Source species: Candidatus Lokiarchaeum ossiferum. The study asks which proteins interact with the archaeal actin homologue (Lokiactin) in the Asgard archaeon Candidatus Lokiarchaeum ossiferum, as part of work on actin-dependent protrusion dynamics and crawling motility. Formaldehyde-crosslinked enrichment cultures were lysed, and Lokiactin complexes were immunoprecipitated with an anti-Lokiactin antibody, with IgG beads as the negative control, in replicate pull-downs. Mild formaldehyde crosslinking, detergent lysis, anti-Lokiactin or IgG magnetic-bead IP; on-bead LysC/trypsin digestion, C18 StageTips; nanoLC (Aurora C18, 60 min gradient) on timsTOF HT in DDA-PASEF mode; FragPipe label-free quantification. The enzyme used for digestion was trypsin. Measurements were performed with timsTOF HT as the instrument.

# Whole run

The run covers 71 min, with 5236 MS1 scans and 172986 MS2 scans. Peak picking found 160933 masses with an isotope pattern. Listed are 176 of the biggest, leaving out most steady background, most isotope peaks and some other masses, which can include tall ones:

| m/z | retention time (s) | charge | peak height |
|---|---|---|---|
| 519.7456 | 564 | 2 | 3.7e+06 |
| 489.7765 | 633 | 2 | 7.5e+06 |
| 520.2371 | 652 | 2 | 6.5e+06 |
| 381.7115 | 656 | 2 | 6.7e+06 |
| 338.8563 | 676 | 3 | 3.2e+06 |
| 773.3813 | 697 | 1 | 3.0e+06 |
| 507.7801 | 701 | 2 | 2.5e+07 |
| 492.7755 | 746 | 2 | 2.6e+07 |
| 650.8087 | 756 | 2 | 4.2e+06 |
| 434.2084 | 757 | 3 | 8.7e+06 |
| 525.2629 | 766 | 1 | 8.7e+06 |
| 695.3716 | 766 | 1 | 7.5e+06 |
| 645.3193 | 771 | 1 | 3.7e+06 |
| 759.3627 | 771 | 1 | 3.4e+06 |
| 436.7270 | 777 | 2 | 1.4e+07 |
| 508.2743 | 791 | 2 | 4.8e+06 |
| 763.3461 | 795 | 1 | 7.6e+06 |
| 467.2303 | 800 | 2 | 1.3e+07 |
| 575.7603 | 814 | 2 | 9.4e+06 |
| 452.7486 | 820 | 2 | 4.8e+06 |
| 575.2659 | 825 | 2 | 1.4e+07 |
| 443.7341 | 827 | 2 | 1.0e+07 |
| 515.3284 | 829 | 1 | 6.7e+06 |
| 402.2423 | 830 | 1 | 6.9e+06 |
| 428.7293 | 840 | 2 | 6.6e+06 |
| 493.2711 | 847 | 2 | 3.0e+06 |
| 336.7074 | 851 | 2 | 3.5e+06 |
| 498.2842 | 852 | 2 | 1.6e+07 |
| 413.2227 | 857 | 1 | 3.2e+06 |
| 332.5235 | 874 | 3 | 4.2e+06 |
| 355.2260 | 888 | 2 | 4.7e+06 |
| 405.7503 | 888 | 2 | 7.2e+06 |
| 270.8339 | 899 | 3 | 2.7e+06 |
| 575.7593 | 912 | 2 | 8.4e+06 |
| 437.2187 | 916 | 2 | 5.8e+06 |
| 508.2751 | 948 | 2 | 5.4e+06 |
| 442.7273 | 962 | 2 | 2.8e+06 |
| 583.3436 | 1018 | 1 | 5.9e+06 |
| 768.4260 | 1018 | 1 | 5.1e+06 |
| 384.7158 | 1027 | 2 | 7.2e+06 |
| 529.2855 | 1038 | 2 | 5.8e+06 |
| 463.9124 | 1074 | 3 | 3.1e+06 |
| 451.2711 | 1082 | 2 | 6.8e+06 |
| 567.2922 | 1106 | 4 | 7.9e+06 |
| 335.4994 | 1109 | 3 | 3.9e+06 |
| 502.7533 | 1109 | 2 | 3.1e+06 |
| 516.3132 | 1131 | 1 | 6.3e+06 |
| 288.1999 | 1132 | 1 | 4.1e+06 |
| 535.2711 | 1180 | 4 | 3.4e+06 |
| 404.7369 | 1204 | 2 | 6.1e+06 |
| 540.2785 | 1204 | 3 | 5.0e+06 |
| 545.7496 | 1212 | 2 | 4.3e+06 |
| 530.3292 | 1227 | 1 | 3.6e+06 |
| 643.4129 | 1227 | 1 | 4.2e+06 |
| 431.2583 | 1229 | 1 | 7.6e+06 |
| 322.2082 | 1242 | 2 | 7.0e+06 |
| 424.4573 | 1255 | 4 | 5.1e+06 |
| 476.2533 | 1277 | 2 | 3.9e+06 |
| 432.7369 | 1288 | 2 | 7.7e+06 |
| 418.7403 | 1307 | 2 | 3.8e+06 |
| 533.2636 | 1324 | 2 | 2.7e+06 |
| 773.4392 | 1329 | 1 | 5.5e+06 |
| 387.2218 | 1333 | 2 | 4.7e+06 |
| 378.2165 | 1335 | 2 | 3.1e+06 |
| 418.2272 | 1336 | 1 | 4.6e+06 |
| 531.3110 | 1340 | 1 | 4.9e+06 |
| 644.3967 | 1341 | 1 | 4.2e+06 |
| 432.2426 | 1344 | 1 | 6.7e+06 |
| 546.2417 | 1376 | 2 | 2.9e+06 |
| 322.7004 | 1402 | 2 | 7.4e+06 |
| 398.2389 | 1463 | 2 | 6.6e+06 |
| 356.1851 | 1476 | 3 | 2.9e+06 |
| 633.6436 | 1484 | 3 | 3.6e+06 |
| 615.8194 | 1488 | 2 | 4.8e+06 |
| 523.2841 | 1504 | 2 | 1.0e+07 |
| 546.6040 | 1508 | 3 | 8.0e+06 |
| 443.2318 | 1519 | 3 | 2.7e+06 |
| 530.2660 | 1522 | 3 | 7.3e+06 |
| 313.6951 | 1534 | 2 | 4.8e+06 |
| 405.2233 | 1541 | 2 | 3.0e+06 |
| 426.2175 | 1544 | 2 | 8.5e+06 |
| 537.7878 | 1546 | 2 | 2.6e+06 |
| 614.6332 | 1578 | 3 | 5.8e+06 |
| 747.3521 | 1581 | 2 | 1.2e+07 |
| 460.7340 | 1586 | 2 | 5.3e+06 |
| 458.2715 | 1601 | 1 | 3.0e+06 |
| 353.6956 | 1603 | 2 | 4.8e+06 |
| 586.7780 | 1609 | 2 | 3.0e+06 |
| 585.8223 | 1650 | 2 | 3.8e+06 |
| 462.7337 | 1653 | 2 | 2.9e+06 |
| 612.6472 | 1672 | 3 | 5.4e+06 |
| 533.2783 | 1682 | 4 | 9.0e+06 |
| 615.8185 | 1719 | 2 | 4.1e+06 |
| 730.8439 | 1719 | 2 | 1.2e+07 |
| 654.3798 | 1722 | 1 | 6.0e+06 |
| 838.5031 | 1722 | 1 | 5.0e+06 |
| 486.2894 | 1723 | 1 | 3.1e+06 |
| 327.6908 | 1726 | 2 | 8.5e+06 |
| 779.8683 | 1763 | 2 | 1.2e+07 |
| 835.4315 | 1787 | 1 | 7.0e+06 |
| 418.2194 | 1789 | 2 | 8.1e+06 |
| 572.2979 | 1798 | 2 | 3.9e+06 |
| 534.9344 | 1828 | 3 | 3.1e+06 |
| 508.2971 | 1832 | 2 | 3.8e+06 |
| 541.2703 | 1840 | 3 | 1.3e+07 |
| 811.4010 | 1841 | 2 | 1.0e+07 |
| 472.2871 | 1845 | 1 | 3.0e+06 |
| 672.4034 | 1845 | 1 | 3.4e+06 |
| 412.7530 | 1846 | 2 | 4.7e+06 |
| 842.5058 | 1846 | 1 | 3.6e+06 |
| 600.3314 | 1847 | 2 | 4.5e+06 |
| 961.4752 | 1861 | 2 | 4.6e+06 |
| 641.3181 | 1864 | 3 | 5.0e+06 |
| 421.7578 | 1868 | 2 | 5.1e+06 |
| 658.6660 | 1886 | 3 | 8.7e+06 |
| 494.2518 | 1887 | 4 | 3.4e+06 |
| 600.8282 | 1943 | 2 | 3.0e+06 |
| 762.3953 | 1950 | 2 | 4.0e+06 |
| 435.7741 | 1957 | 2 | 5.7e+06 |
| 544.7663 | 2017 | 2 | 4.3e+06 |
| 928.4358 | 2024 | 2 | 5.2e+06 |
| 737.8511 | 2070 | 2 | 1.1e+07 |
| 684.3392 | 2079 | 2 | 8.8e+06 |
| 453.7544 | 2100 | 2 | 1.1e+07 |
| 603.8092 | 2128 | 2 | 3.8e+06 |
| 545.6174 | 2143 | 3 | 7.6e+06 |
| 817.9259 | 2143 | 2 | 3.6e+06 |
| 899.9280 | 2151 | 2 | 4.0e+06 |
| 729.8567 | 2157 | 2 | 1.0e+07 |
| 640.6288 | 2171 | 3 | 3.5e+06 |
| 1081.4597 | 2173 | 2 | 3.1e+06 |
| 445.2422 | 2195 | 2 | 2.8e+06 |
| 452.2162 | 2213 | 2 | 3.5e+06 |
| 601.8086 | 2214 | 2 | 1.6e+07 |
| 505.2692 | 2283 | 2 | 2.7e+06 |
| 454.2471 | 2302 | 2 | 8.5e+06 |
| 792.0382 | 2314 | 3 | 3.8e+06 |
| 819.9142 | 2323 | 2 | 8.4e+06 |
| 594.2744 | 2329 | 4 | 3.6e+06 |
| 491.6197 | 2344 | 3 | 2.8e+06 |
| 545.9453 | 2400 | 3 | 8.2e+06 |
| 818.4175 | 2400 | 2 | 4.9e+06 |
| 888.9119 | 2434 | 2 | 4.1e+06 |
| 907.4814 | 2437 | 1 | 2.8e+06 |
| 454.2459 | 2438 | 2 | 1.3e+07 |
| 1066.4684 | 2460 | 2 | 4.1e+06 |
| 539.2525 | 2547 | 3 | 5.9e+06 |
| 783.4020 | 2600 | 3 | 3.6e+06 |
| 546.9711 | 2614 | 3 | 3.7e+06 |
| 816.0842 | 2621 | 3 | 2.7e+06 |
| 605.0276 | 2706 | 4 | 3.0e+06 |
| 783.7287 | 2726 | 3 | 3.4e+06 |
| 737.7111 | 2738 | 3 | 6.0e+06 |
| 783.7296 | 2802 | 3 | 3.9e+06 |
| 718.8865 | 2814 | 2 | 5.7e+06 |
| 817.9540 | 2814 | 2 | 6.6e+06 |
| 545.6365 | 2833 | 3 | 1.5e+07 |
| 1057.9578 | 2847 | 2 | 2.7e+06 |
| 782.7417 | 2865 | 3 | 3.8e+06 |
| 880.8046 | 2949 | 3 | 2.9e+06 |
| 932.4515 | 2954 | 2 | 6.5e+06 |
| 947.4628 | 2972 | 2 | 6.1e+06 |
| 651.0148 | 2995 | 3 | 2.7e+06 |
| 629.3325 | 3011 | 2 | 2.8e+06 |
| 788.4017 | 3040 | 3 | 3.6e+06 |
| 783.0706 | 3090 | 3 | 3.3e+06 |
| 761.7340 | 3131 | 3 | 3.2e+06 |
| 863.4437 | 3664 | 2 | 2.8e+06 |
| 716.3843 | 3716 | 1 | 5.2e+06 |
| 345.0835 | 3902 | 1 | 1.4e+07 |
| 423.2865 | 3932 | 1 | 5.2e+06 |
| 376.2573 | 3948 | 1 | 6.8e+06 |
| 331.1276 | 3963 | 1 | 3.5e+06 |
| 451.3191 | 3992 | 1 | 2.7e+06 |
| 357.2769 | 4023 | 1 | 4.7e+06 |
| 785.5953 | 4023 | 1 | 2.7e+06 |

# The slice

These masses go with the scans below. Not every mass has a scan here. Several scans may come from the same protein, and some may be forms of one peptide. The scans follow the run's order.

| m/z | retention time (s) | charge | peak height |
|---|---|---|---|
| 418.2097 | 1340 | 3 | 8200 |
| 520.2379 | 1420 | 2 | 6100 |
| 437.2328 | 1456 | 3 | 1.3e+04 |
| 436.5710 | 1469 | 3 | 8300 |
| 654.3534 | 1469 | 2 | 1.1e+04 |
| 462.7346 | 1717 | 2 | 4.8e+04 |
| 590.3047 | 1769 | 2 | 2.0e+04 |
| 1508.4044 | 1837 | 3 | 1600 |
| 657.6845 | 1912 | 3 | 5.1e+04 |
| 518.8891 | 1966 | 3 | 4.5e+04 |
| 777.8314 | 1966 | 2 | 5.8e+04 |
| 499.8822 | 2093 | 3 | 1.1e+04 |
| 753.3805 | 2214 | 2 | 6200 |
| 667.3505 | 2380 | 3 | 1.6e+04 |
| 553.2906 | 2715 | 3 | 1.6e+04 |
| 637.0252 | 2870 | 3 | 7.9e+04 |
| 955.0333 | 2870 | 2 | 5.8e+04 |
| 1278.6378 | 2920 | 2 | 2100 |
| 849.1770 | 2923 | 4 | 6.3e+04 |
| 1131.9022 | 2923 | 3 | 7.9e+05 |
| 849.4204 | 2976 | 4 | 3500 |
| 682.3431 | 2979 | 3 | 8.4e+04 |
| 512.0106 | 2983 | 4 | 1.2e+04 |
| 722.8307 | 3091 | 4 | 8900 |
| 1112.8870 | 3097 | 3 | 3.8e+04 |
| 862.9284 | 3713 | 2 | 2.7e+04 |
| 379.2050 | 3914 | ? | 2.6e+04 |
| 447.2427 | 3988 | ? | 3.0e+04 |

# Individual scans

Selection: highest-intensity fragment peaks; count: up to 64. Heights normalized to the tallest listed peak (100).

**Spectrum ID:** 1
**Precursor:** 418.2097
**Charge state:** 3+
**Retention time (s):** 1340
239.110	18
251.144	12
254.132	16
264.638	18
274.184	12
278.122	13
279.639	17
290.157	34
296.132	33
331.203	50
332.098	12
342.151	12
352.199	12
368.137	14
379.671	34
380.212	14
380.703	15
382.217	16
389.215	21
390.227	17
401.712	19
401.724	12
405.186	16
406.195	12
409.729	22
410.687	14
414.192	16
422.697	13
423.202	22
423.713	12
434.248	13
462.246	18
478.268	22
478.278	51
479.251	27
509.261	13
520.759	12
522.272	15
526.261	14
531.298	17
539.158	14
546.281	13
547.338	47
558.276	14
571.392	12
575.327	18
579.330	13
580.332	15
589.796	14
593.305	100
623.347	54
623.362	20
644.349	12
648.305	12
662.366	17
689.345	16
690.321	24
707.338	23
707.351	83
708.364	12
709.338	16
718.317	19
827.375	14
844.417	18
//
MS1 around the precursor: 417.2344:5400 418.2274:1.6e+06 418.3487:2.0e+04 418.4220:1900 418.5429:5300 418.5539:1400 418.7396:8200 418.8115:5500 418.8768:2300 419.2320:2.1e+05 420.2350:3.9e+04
Best hit: GHTLHNDFGVR - almost certain
Fragment annotation:
b5-H2O²⁺: 264.64
y2: 274.18
b3-H2O: 278.12
b3: 296.13
y3: 331.20
internal HTL: 352.20
b7-NH3²⁺: 379.67
y7-NH3²⁺: 414.19
y4: 478.28
y8²⁺: 479.25
y9-H2O²⁺: 520.76
b5: 546.28
y10-NH3²⁺: 589.80
y5: 593.31
y6-H2O: 689.35
y6-NH3: 690.32
y6: 707.35
y7-NH3: 827.38
y7: 844.42

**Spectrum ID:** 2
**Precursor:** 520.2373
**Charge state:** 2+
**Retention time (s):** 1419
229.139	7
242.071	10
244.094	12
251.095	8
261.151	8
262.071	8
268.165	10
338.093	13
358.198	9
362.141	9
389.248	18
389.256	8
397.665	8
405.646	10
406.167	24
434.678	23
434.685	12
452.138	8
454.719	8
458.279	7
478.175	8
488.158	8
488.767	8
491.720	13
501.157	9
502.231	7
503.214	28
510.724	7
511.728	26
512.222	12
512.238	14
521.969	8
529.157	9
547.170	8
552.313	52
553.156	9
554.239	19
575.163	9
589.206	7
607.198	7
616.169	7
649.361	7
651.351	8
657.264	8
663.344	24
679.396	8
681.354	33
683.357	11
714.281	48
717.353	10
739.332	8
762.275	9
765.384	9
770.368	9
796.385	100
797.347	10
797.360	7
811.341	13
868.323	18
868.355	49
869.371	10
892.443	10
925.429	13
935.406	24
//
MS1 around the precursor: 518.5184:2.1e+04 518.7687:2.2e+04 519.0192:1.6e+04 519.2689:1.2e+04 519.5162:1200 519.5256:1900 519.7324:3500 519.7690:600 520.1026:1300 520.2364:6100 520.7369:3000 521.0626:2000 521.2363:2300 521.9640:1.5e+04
Best hit: NEDEYTIR - almost certain
Fragment annotation:
b2: 244.09
y3: 389.25
b4: 488.16
prec-NH3²⁺: 511.73
y4: 552.31
y5-H2O: 663.34
y5: 681.35
y6: 796.39
y7: 925.43

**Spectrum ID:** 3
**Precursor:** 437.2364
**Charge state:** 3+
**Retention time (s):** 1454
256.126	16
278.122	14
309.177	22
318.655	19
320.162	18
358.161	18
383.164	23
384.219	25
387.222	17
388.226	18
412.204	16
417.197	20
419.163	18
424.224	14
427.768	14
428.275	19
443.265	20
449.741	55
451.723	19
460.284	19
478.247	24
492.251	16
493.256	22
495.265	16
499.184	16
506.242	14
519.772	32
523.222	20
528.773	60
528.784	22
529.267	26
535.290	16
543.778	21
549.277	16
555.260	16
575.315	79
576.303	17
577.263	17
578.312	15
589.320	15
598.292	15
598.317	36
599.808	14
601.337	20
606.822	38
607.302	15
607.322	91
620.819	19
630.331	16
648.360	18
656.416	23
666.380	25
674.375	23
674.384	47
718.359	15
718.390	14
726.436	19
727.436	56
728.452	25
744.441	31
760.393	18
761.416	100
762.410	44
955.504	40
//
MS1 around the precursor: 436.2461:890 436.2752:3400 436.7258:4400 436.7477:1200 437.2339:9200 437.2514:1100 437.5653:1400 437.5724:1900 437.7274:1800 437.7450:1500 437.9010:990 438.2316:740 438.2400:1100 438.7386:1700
Best hit: PGVTGHSVDTIAR - almost certain
Fragment annotation:
b7²⁺: 318.66
y4-NH3: 443.27
y8²⁺: 449.74
y4: 460.28
y9²⁺: 478.25
y10-H2O²⁺: 519.77
y10²⁺: 528.77
b6: 549.28
y5: 575.32
y11²⁺: 578.31
y12-NH3²⁺: 598.32
y12²⁺: 606.82
y6: 674.38
y7: 761.42
y9: 955.50

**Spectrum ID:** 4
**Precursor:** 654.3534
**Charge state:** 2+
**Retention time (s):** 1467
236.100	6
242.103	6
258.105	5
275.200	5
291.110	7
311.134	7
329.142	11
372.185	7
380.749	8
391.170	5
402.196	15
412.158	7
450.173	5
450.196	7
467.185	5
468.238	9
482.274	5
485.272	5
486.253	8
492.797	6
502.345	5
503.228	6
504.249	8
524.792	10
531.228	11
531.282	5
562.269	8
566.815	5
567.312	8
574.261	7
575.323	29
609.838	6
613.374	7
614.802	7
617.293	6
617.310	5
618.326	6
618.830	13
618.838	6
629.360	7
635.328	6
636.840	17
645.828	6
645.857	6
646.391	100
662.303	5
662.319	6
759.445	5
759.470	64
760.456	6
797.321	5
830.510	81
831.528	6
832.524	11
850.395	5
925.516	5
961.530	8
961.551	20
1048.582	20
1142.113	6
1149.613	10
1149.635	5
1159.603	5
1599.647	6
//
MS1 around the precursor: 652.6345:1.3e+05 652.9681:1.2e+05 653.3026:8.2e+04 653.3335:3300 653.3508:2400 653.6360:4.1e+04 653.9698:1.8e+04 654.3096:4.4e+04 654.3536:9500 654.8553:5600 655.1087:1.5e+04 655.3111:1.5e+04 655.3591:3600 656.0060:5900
Best hit: ASTSMAIGSNIKK - almost certain
Fragment annotation:
b4-H2O: 329.14
y10²⁺: 524.79
b6-H2O: 531.23
y11-NH3²⁺: 566.82
y11²⁺: 575.32
y12-H2O²⁺: 609.84
y12²⁺: 618.84
y6-NH3: 629.36
prec-NH3²⁺: 645.83
y6: 646.39
b7: 662.32
y7: 759.47
y8: 830.51
y9: 961.55
y10: 1048.58
y11: 1149.64

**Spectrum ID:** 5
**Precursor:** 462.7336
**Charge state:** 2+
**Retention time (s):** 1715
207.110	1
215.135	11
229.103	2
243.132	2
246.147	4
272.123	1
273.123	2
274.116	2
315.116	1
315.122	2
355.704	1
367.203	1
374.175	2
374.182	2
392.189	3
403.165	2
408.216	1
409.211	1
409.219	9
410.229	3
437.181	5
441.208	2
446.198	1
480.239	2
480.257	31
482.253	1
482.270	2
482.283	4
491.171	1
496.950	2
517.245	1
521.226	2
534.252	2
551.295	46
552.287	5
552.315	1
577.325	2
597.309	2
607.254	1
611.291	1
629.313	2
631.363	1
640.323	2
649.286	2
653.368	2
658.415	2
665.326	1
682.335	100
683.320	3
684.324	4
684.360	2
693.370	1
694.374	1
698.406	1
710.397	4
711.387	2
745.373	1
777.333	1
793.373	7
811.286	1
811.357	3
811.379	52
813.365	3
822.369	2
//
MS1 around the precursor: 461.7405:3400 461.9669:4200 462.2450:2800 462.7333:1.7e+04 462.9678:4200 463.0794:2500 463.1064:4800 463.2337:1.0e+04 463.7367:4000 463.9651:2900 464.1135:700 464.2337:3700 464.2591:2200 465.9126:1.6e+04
Best hit: IEMAAYAR - almost certain
Fragment annotation:
b2: 243.13
b3: 374.18
y3-NH3: 392.19
internal EMAA: 403.17
y3: 409.22
y4: 480.26
y5: 551.30
y6: 682.34
y7-H2O: 793.37
y7: 811.38

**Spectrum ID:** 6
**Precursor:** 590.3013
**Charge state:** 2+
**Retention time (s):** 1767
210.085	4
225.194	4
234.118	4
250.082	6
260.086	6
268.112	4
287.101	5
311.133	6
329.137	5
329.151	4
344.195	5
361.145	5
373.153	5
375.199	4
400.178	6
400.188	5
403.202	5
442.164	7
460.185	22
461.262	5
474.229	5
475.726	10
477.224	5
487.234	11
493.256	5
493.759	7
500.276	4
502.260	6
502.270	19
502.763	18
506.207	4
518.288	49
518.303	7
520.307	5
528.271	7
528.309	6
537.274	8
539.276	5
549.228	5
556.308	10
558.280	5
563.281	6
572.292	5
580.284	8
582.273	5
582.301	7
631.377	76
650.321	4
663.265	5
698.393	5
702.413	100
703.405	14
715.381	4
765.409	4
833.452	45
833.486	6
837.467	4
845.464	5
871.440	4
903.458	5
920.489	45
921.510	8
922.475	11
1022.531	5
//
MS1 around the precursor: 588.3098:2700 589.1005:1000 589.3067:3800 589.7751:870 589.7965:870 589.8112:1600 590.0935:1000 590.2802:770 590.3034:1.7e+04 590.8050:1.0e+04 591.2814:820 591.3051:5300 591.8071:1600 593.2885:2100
Compared with scan 4, this peptide measures about 128.10 Da lighter. Shifted by that mass: scan 4's y6 to 518.29 (y5 here), y7 to 631.38 (y6 here), y8 to 702.41 (y7 here), y9 to 833.45 (y8 here), y10 to 920.49 (y9 here).
Best hit: ASTSMAIGSNIK - highly likely
Fragment annotation:
b4-H2O: 329.15
internal SMAI: 403.20
b5-H2O: 460.19
y5-H2O: 500.28
y10-H2O²⁺: 502.27
y10-NH3²⁺: 502.76
y5: 518.29
b6: 549.23
y6: 631.38
y7: 702.41
y8: 833.45
y9-NH3: 903.46
y9: 920.49

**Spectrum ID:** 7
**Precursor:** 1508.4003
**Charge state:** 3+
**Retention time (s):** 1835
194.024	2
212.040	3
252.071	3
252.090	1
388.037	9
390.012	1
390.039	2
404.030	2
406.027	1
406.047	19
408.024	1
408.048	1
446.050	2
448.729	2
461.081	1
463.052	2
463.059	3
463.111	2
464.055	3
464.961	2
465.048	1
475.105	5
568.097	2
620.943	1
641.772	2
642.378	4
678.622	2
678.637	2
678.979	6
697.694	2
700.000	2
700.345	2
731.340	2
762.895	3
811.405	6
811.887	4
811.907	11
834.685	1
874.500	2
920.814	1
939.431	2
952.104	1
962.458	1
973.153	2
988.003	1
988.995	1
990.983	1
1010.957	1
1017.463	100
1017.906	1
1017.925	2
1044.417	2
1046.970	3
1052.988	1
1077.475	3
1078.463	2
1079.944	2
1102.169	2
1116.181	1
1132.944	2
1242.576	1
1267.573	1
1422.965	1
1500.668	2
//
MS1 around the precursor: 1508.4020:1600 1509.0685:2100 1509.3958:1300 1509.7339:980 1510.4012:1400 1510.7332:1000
Best hit: none found

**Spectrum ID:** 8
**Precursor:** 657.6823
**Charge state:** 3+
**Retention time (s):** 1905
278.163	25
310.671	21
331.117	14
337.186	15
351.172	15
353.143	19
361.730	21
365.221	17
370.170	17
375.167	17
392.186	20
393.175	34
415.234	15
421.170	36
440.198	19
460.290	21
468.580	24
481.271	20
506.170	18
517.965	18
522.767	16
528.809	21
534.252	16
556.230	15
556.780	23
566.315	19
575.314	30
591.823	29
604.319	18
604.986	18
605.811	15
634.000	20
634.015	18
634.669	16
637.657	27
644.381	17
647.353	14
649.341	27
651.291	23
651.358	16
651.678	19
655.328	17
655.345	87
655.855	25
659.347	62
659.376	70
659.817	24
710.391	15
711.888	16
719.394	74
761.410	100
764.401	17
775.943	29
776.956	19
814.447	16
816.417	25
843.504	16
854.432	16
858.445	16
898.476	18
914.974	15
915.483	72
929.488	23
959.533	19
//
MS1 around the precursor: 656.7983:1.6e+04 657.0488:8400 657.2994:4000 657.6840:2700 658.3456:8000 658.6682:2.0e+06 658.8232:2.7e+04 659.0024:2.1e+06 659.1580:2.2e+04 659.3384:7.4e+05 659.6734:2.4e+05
Relative to scan 3, the neutral mass is about 661.34 Da heavier. Shared peaks include scan 3's y4, y5 and y7.
Best hit: AADYIKPGVTGHSVDTIAR - almost certain
Fragment annotation:
a4: 393.18
b4: 421.17
y4: 460.29
b5: 534.25
y5: 575.31
b12²⁺: 605.81
y18³⁺: 634.00
b13²⁺: 649.34
prec-H2O³⁺: 651.68
y13²⁺: 655.35
y14-H2O²⁺: 710.39
y14²⁺: 719.39
y7: 761.41
y15²⁺: 775.94
b8: 816.42
b17-H2O²⁺: 854.43
y8: 898.48
y17²⁺: 914.97
b9: 915.48

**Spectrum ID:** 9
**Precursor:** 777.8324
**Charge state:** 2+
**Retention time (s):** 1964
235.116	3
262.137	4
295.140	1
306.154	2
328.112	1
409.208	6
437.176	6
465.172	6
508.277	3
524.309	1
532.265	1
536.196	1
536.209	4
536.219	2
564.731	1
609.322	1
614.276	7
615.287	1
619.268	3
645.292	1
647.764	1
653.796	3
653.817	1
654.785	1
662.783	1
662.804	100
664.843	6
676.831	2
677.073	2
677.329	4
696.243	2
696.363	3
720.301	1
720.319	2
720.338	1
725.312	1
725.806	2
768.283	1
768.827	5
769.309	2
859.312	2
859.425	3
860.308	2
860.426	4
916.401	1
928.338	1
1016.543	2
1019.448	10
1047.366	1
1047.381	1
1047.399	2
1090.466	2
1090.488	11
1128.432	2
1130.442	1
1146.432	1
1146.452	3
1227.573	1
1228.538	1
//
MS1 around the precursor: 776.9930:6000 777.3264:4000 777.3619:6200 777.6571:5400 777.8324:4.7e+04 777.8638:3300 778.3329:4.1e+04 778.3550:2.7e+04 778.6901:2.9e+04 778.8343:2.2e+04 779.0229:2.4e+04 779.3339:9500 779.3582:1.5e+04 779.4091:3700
Best hit: DDPHAC(cam)YSTVFDK - almost certain
Fragment annotation:
y2: 262.14
internal PHA: 306.15
b3: 328.11
y3: 409.21
a4: 437.18
b4: 465.17
y4: 508.28
b5: 536.21
b10-H2O²⁺: 564.73
y5: 609.32
y10²⁺: 614.28
y11-H2O²⁺: 653.80
y11²⁺: 662.80
b6: 696.24
y6: 696.36
y12²⁺: 720.32
prec-H2O²⁺: 768.83
prec-NH3²⁺: 769.31
b7: 859.31
y7: 859.43
y8: 1019.45
b9: 1047.38
y9: 1090.49
b10-H2O: 1128.43
b10: 1146.45

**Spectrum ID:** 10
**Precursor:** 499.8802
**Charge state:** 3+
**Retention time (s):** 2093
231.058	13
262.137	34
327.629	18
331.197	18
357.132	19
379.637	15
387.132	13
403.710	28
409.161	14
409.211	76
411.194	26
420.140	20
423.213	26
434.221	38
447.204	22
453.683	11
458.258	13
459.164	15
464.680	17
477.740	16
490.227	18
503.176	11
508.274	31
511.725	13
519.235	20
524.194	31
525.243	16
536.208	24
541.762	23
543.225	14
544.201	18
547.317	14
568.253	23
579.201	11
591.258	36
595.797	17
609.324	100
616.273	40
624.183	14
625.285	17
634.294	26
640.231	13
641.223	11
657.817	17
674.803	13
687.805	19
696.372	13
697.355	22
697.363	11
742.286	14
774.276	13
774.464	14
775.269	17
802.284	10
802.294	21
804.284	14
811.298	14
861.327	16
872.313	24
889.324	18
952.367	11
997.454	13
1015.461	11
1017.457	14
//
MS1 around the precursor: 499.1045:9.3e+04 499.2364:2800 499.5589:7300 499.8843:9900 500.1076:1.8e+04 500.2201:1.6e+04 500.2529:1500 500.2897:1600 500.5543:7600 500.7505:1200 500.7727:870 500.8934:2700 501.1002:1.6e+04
Compared with scan 9, the neutral mass is about 57.03 Da lighter. The peaks in common include scan 9's b5, y2, y3, y4 and y5. Moved by the same mass, divided by the ion's charge: that scan's b7 to 802.28, y11²⁺ to 634.29.
Best hit: DDPHACYSTVFDK - almost certain
Fragment annotation:
b2: 231.06
y2: 262.14
y3: 409.21
y4: 508.27
b5: 536.21
y5: 609.32
y11-H2O²⁺: 625.29
y11²⁺: 634.29
b7: 802.28
b8: 889.32
y9-H2O: 1015.46

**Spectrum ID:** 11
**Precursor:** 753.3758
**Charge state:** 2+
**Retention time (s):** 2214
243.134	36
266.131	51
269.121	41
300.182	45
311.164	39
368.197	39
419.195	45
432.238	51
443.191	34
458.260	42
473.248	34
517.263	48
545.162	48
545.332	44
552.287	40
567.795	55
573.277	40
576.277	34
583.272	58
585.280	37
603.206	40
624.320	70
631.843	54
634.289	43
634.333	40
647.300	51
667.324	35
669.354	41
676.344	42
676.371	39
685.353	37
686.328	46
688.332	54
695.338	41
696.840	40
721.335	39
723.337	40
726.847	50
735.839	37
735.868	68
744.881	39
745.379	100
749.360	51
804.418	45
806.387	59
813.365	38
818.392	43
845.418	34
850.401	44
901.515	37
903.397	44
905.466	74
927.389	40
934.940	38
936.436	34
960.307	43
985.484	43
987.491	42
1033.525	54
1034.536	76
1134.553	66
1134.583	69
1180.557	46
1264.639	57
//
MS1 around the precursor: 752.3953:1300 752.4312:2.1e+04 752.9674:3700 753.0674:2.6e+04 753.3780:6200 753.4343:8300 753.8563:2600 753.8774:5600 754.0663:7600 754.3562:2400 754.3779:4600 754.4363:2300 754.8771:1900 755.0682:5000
Best hit: IEETQTQMILDGK - almost certain
Fragment annotation:
b2: 243.13
y4: 432.24
y9²⁺: 517.26
y5: 545.33
y10²⁺: 567.80
b5-H2O: 583.27
y6: 676.37
y12-NH3²⁺: 688.33
y12²⁺: 696.84
prec-NH3²⁺: 744.88
y7: 804.42
b7-NH3: 813.37
y8: 905.47
y9: 1033.53
y10: 1134.58

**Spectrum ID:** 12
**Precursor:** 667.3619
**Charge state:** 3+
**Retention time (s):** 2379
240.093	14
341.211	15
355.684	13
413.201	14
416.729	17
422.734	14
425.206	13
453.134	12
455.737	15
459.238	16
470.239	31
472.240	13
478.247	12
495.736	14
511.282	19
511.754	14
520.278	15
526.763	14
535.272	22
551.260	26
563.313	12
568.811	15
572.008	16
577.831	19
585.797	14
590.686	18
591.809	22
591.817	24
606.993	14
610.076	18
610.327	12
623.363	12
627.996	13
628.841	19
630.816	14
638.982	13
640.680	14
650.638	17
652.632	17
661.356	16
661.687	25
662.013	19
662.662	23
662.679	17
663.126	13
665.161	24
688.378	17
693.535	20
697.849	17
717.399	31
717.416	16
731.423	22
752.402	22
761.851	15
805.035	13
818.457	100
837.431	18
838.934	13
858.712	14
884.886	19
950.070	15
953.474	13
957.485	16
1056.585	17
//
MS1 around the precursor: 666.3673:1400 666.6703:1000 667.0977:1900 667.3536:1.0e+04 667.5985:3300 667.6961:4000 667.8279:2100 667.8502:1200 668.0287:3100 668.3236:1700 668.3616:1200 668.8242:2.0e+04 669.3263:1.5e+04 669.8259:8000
Best hit: REQGKVEQNITQLVMAR - highly likely
Fragment annotation:
y4-NH3: 459.24
b8²⁺: 478.25
b9-NH3²⁺: 526.76
b9²⁺: 535.27
b10²⁺: 591.82
prec-H2O³⁺: 661.36
prec-NH3³⁺: 661.69
b12-NH3²⁺: 697.85
y6: 717.42
y7: 818.46

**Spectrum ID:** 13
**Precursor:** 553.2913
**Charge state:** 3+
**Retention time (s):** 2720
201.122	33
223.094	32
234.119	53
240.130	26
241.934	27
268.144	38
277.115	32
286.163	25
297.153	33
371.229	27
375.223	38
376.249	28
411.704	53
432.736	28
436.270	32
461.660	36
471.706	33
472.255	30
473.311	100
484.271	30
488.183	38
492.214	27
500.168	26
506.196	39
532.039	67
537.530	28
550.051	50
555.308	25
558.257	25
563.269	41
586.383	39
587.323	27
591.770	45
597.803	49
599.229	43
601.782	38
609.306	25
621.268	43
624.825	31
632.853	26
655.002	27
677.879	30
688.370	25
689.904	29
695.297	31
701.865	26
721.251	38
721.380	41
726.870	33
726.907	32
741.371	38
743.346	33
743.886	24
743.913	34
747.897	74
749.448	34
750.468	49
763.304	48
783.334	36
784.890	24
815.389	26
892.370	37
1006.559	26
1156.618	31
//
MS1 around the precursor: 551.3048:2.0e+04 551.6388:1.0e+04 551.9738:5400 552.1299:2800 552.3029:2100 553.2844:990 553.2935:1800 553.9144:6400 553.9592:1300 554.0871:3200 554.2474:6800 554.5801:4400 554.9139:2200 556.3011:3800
Best hit: GNNFEAYIYIPTKK - highly likely
Fragment annotation:
y6²⁺: 375.22
y3: 376.25
y4: 473.31
y5: 586.38
y11-H2O²⁺: 677.88
y12²⁺: 743.91
y6: 749.45
b8-NH3: 892.37

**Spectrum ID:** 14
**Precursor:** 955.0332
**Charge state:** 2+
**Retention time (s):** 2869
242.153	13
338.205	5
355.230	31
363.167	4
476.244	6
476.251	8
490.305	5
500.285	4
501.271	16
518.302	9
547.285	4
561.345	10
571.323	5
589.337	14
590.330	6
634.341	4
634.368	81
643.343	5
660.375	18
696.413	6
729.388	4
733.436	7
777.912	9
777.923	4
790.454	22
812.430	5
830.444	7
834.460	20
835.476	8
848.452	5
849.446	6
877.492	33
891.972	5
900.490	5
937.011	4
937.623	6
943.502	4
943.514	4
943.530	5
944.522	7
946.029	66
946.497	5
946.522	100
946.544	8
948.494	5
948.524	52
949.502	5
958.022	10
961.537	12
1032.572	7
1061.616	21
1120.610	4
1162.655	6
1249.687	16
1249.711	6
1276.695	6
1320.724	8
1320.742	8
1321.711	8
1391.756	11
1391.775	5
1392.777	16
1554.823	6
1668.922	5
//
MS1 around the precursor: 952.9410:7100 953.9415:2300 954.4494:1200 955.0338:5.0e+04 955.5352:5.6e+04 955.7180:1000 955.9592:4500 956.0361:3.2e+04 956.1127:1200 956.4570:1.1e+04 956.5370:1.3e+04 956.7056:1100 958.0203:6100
Best hit: LLIYAASDLASGVPSRFK at M+1 - highly likely
Fragment annotation:
y5: 634.37
y6: 733.44
y7: 790.45
y8: 877.49
prec-NH3²⁺: 946.03
y9: 948.52
y10: 1061.62

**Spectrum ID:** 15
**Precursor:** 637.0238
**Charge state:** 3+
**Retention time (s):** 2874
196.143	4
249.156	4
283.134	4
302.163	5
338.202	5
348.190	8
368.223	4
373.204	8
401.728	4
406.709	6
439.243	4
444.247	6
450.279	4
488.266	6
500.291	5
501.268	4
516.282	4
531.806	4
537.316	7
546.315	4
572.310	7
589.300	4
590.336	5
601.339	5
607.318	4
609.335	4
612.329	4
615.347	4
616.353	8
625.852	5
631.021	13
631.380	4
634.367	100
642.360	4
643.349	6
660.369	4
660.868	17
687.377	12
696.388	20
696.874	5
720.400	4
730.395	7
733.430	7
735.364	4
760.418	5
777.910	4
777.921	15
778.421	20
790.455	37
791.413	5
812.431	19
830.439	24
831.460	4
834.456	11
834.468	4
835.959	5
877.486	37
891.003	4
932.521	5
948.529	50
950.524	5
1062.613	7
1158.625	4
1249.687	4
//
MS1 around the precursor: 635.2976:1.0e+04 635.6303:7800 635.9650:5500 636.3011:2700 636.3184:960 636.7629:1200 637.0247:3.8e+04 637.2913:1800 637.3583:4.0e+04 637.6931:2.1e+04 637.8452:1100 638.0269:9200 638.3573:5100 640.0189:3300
Best hit: LLIYAASDLASGVPSRFK at M+1 - highly likely
Fragment annotation:
internal IYA: 348.19
y8²⁺: 439.24
y3: 450.28
y4: 537.32
y5-H2O: 616.35
prec-NH3³⁺: 631.02
y5: 634.37
y6: 733.43
y7: 790.46
y8: 877.49
y9: 948.53
y11-H2O: 1158.63

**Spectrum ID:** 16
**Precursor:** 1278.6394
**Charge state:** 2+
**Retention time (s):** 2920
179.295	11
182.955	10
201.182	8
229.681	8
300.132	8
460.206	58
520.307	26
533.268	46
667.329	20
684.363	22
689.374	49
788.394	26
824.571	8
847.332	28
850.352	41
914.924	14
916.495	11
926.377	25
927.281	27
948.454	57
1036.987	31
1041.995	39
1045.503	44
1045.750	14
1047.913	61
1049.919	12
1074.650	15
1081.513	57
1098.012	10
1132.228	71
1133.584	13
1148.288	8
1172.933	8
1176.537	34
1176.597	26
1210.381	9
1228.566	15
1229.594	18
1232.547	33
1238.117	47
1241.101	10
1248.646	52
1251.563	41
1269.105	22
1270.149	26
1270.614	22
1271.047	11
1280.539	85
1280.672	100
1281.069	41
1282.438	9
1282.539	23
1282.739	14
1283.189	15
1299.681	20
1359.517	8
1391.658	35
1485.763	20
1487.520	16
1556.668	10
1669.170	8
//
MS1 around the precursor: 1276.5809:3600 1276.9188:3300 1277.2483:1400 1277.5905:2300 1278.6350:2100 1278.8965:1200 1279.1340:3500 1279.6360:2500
Best hit: unknown

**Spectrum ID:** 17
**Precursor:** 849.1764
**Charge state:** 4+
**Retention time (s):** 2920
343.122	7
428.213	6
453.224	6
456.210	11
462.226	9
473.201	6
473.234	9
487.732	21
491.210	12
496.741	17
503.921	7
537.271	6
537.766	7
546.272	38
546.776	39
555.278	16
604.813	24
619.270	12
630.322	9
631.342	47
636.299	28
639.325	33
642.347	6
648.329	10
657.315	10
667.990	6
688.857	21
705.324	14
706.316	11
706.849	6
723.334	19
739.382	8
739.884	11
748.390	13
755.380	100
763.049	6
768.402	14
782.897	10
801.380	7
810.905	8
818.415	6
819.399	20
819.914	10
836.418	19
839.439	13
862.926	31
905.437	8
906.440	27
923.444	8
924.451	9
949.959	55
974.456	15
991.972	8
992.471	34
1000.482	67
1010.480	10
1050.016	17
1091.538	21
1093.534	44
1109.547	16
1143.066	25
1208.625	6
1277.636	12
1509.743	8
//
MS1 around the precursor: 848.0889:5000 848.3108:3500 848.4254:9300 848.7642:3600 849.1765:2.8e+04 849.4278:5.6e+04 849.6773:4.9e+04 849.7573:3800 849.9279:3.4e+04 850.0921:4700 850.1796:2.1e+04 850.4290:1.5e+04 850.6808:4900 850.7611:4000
Best hit: QSSGLYSLSSVVSVTSSSQPVTC(cam)NVAHPATNTK - almost certain
Fragment annotation:
b4-NH3: 343.12
b5-NH3: 456.21
b5: 473.23
y14³⁺: 503.92
b6-NH3: 619.27
y6: 631.34
b6: 636.30
y12²⁺: 657.32
b7-H2O: 705.32
y13²⁺: 706.85
b7: 723.33
y14²⁺: 755.38
y7: 768.40
y15-NH3²⁺: 810.91
b8-H2O: 818.42
y15²⁺: 819.40
b8: 836.42
y8: 839.44
y16²⁺: 862.93
b9-H2O: 905.44
y17²⁺: 906.44
b9: 923.44
y18²⁺: 949.96
y19-NH3²⁺: 991.97
b10-H2O: 992.47
y19²⁺: 1000.48
b10: 1010.48
y20²⁺: 1050.02
b11-H2O: 1091.54
y21²⁺: 1093.53
b11: 1109.55
y22²⁺: 1143.07
b12: 1208.63
b13-H2O: 1277.64
y14: 1509.74

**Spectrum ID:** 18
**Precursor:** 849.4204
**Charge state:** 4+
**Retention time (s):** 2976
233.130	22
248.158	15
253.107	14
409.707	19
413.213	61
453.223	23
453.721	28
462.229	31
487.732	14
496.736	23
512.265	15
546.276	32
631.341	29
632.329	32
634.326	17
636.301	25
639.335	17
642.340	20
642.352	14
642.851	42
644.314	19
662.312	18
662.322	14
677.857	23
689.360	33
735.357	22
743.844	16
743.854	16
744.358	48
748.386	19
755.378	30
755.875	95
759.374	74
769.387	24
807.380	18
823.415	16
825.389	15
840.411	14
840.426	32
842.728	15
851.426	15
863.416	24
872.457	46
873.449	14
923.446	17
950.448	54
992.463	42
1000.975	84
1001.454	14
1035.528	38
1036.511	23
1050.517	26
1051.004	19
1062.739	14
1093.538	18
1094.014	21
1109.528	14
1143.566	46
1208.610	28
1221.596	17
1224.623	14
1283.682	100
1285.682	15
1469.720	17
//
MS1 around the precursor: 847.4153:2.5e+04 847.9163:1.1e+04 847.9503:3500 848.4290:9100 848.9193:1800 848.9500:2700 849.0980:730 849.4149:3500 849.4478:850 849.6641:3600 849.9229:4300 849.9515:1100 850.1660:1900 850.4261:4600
Against scan 17, the neutral mass is about 0.98 Da heavier. The peaks in common include that scan's b6, b9, b11 and b12. Shifted by that mass, divided by the ion's charge: that scan's y6 to 632.33, y7 to 769.39, y8 to 840.43, y14²⁺ to 755.88, y16²⁺ to 863.42.
Best hit: QSSGLYSLSSVVSVTSSSQPVTC(cam)NVAHPATN(deam)TK - highly likely
Fragment annotation:
y2: 248.16
y6: 632.33
b6: 636.30
y14²⁺: 755.88
y7: 769.39
y8: 840.43
y16²⁺: 863.42
b9: 923.45
y18²⁺: 950.45
b10-H2O: 992.46
y19²⁺: 1000.98
y10-H2O: 1035.53
y10-NH3: 1036.51
y20²⁺: 1050.52
y21²⁺: 1094.01
b11: 1109.53
y22²⁺: 1143.57
b12: 1208.61

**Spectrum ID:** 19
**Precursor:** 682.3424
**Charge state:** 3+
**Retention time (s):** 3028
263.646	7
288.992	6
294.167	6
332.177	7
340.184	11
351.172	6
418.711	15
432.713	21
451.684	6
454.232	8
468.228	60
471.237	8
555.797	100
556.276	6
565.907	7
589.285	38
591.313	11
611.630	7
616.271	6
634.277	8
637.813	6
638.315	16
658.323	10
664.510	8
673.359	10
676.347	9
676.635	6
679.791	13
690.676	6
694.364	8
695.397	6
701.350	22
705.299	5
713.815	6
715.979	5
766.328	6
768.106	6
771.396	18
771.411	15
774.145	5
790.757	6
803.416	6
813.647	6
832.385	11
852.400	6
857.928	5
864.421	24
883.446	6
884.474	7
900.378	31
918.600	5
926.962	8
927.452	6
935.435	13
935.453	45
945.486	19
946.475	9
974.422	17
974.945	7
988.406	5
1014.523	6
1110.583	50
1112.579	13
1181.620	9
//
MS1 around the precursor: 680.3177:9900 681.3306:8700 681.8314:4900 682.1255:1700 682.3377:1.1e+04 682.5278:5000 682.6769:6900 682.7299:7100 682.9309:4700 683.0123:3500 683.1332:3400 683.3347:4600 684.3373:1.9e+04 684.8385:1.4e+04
Best hit: RHPYFYAPELLYYANK - highly likely
Fragment annotation:
b2: 294.17
internal PEL: 340.18
b6²⁺: 432.71
b7²⁺: 468.23
y9²⁺: 555.80
y10²⁺: 591.31
b10²⁺: 637.81
y5: 658.32
a5: 673.36
prec-H2O³⁺: 676.35
b11²⁺: 694.36
b5: 701.35
y6: 771.40
b6: 864.42
y7: 884.47
b7: 935.45
y9: 1110.58
y10: 1181.62

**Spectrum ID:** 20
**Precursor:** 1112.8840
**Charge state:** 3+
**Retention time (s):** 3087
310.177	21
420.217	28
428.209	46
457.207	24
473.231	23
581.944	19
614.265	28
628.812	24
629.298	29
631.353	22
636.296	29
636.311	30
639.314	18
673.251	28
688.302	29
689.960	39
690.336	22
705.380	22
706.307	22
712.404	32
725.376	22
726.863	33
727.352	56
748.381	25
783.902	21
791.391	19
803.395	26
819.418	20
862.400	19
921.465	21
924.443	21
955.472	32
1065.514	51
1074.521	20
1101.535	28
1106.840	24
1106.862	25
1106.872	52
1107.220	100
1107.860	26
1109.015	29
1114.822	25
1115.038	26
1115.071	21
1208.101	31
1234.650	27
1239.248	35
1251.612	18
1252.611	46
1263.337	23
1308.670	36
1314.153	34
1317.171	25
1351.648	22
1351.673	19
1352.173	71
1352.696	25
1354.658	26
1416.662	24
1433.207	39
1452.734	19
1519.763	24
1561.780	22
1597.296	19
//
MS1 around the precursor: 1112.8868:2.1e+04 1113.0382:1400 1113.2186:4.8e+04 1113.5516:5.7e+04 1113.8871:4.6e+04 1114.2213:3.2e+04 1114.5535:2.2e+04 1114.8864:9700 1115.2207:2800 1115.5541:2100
Best hit: QSSGLYSLSSVVSVTSSSQPVTCNVAHPATNTK - less likely
Fragment annotation:
y8²⁺: 420.22
b5: 473.23
y12²⁺: 628.81
y6: 631.35
b6: 636.30
b7-NH3: 706.31
y14²⁺: 726.86
y9-NH3: 921.47
prec-H2O³⁺: 1106.87
prec-NH3³⁺: 1107.22
y14: 1452.73

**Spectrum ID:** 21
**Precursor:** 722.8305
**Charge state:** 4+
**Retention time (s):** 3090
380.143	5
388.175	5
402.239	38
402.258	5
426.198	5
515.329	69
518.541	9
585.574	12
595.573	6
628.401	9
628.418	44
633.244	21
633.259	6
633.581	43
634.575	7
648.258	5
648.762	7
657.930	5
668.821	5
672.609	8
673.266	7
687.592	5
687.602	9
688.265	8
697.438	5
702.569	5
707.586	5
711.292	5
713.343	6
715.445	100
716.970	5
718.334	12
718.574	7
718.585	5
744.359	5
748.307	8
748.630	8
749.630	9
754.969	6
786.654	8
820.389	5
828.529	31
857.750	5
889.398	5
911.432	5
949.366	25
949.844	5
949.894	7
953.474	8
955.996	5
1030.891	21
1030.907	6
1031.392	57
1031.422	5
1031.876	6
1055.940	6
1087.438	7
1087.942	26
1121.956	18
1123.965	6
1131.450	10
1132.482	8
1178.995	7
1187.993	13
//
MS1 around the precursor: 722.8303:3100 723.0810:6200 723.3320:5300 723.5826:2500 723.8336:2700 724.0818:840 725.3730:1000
Best hit: C(cam)C(cam)TKPESERM(ox)PC(cam)TEDYLSLILNR - highly likely
Fragment annotation:
b6-NH3²⁺: 380.14
y3: 402.24
y4: 515.33
y5: 628.42
b15³⁺: 633.24
b15³⁺ isotope: 633.58
b10²⁺: 648.26
b10²⁺ isotope: 648.76
b16³⁺: 687.60
b11-NH3²⁺: 688.27
y6-H2O: 697.44
y6: 715.45
prec-H2O⁴⁺: 718.33
prec-NH3⁴⁺: 718.57
prec-H2O⁴⁺ isotope: 718.59
y7: 828.53
b15²⁺: 949.37
b16²⁺: 1030.89
b17²⁺: 1087.44
b18-H2O²⁺: 1121.96
b9-NH3: 1131.45
b19-NH3²⁺: 1179.00

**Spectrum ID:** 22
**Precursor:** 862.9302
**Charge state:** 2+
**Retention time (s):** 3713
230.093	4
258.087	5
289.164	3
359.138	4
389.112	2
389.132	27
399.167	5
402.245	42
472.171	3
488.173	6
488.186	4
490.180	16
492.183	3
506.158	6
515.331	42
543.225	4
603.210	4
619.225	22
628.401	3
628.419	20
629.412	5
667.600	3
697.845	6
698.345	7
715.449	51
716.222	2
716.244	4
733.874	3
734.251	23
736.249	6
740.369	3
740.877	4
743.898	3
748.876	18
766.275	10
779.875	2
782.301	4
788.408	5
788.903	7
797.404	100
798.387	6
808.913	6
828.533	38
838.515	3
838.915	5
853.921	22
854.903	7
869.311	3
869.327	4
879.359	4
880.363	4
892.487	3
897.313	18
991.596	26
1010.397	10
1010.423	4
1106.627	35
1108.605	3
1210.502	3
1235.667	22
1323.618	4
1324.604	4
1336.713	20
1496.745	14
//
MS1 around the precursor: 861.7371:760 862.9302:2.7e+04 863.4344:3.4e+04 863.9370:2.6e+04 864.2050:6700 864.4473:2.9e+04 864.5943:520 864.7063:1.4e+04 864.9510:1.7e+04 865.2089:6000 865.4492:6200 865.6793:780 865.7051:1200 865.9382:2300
Against scan 21, this peptide measures about 1163.45 Da lighter. The peaks in common include that scan's y3, y4, y5, y6 and y7.
Best hit: MPC(cam)TEDYLSLILNR - almost certain
Fragment annotation:
y2: 289.16
internal PC(cam)T: 359.14
b3: 389.13
y3: 402.25
b4-H2O: 472.17
b4: 490.18
internal C(cam)TED: 506.16
y4: 515.33
internal PC(cam)TED: 603.21
b5: 619.23
y5: 628.42
y6: 715.45
b6-H2O: 716.24
b6: 734.25
y12-NH3²⁺: 740.37
y12-NH3²⁺ isotope: 740.88
y12²⁺: 748.88
internal PC(cam)TEDY: 766.28
y13²⁺: 797.40
y7: 828.53
prec-H2O²⁺: 853.92
b7: 897.31
y8: 991.60
b8: 1010.40
y9: 1106.63
y10: 1235.67
y11: 1336.71
y12: 1496.75

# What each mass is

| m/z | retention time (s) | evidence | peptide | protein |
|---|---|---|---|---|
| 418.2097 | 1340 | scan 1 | GHTLHNDFGVR | Methionine aminopeptidase 1, mitochondrial (A0ABY6HXT1) |
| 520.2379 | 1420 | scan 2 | NEDEYTIR | TIGR04255 family protein (A0ABY6HX96) |
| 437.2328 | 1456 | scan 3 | PGVTGHSVDTIAR | Methionine aminopeptidase 1, mitochondrial (A0ABY6HXT1) |
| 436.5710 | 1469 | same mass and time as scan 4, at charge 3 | ASTSMAIGSNIKK | Crotonobetainyl-CoA reductase (A0ABY6HN16) |
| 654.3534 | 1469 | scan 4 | ASTSMAIGSNIKK | Crotonobetainyl-CoA reductase (A0ABY6HN16) |
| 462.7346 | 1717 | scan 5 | IEMAAYAR | Crotonobetainyl-CoA reductase (A0ABY6HN16) |
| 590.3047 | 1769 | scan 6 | ASTSMAIGSNIK | Crotonobetainyl-CoA reductase (A0ABY6HN16) |
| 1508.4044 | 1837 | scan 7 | unlabelled | - |
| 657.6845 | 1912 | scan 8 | AADYIKPGVTGHSVDTIAR | Methionine aminopeptidase 1, mitochondrial (A0ABY6HXT1) |
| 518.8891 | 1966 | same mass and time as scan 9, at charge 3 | DDPHAC(cam)YSTVFDK | ALB of Bos taurus, a contaminant |
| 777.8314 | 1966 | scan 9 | DDPHAC(cam)YSTVFDK | ALB of Bos taurus, a contaminant |
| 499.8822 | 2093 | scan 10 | DDPHACYSTVFDK | ALB of Bos taurus, a contaminant |
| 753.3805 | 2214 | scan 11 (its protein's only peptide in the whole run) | IEETQTQMILDGK | protein-serine/threonine phosphatase (A0ABY6HSY2) (rests on one peptide) |
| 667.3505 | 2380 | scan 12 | REQGKVEQNITQLVMAR | Crotonobetainyl-CoA reductase (A0ABY6HN16) |
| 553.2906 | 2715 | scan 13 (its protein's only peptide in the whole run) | GNNFEAYIYIPTKK | Gamma-glutamylcyclotransferase AIG2-like domain-containing protein (A0ABY6HNE1) (rests on one peptide) |
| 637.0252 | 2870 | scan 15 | LLIYAASDLASGVPSRFK at M+1 | - |
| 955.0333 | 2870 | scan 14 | LLIYAASDLASGVPSRFK at M+1 | - |
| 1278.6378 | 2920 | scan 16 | unlabelled | - |
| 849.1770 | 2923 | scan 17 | QSSGLYSLSSVVSVTSSSQPVTC(cam)NVAHPATNTK | - |
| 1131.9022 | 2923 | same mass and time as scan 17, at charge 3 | QSSGLYSLSSVVSVTSSSQPVTC(cam)NVAHPATNTK | - |
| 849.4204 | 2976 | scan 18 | QSSGLYSLSSVVSVTSSSQPVTC(cam)NVAHPATN(deam)TK | - |
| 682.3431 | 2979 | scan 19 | RHPYFYAPELLYYANK | ALB of Bos taurus, a contaminant |
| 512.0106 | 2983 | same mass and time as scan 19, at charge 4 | RHPYFYAPELLYYANK | ALB of Bos taurus, a contaminant |
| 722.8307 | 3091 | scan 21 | C(cam)C(cam)TKPESERM(ox)PC(cam)TEDYLSLILNR | ALB of Bos taurus, a contaminant |
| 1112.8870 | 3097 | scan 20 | QSSGLYSLSSVVSVTSSSQPVTCNVAHPATNTK (only a guess) | - |
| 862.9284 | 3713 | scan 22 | MPC(cam)TEDYLSLILNR | ALB of Bos taurus, a contaminant |
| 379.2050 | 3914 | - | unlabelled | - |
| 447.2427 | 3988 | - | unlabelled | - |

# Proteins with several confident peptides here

- Scans 1, 3 and 8: 3 peptides of Methionine aminopeptidase 1, mitochondrial (NEF87_004617, A0ABY6HXT1). These scans cover residues 274-284 and 322-340 of its 431 residues.
- Scans 4, 5, 6 and 12: 4 peptides of Crotonobetainyl-CoA reductase (NEF87_001191, A0ABY6HN16). These scans cover residues 435-447, 450-466 and 503-510 of its 530 residues.
- Scans 9, 10, 19, 21 and 22: 4 peptides of Albumin (ALB, P02769, Bos taurus), a common contaminant. These scans cover residues 168-183, 387-399 and 460-482 of its 607 residues.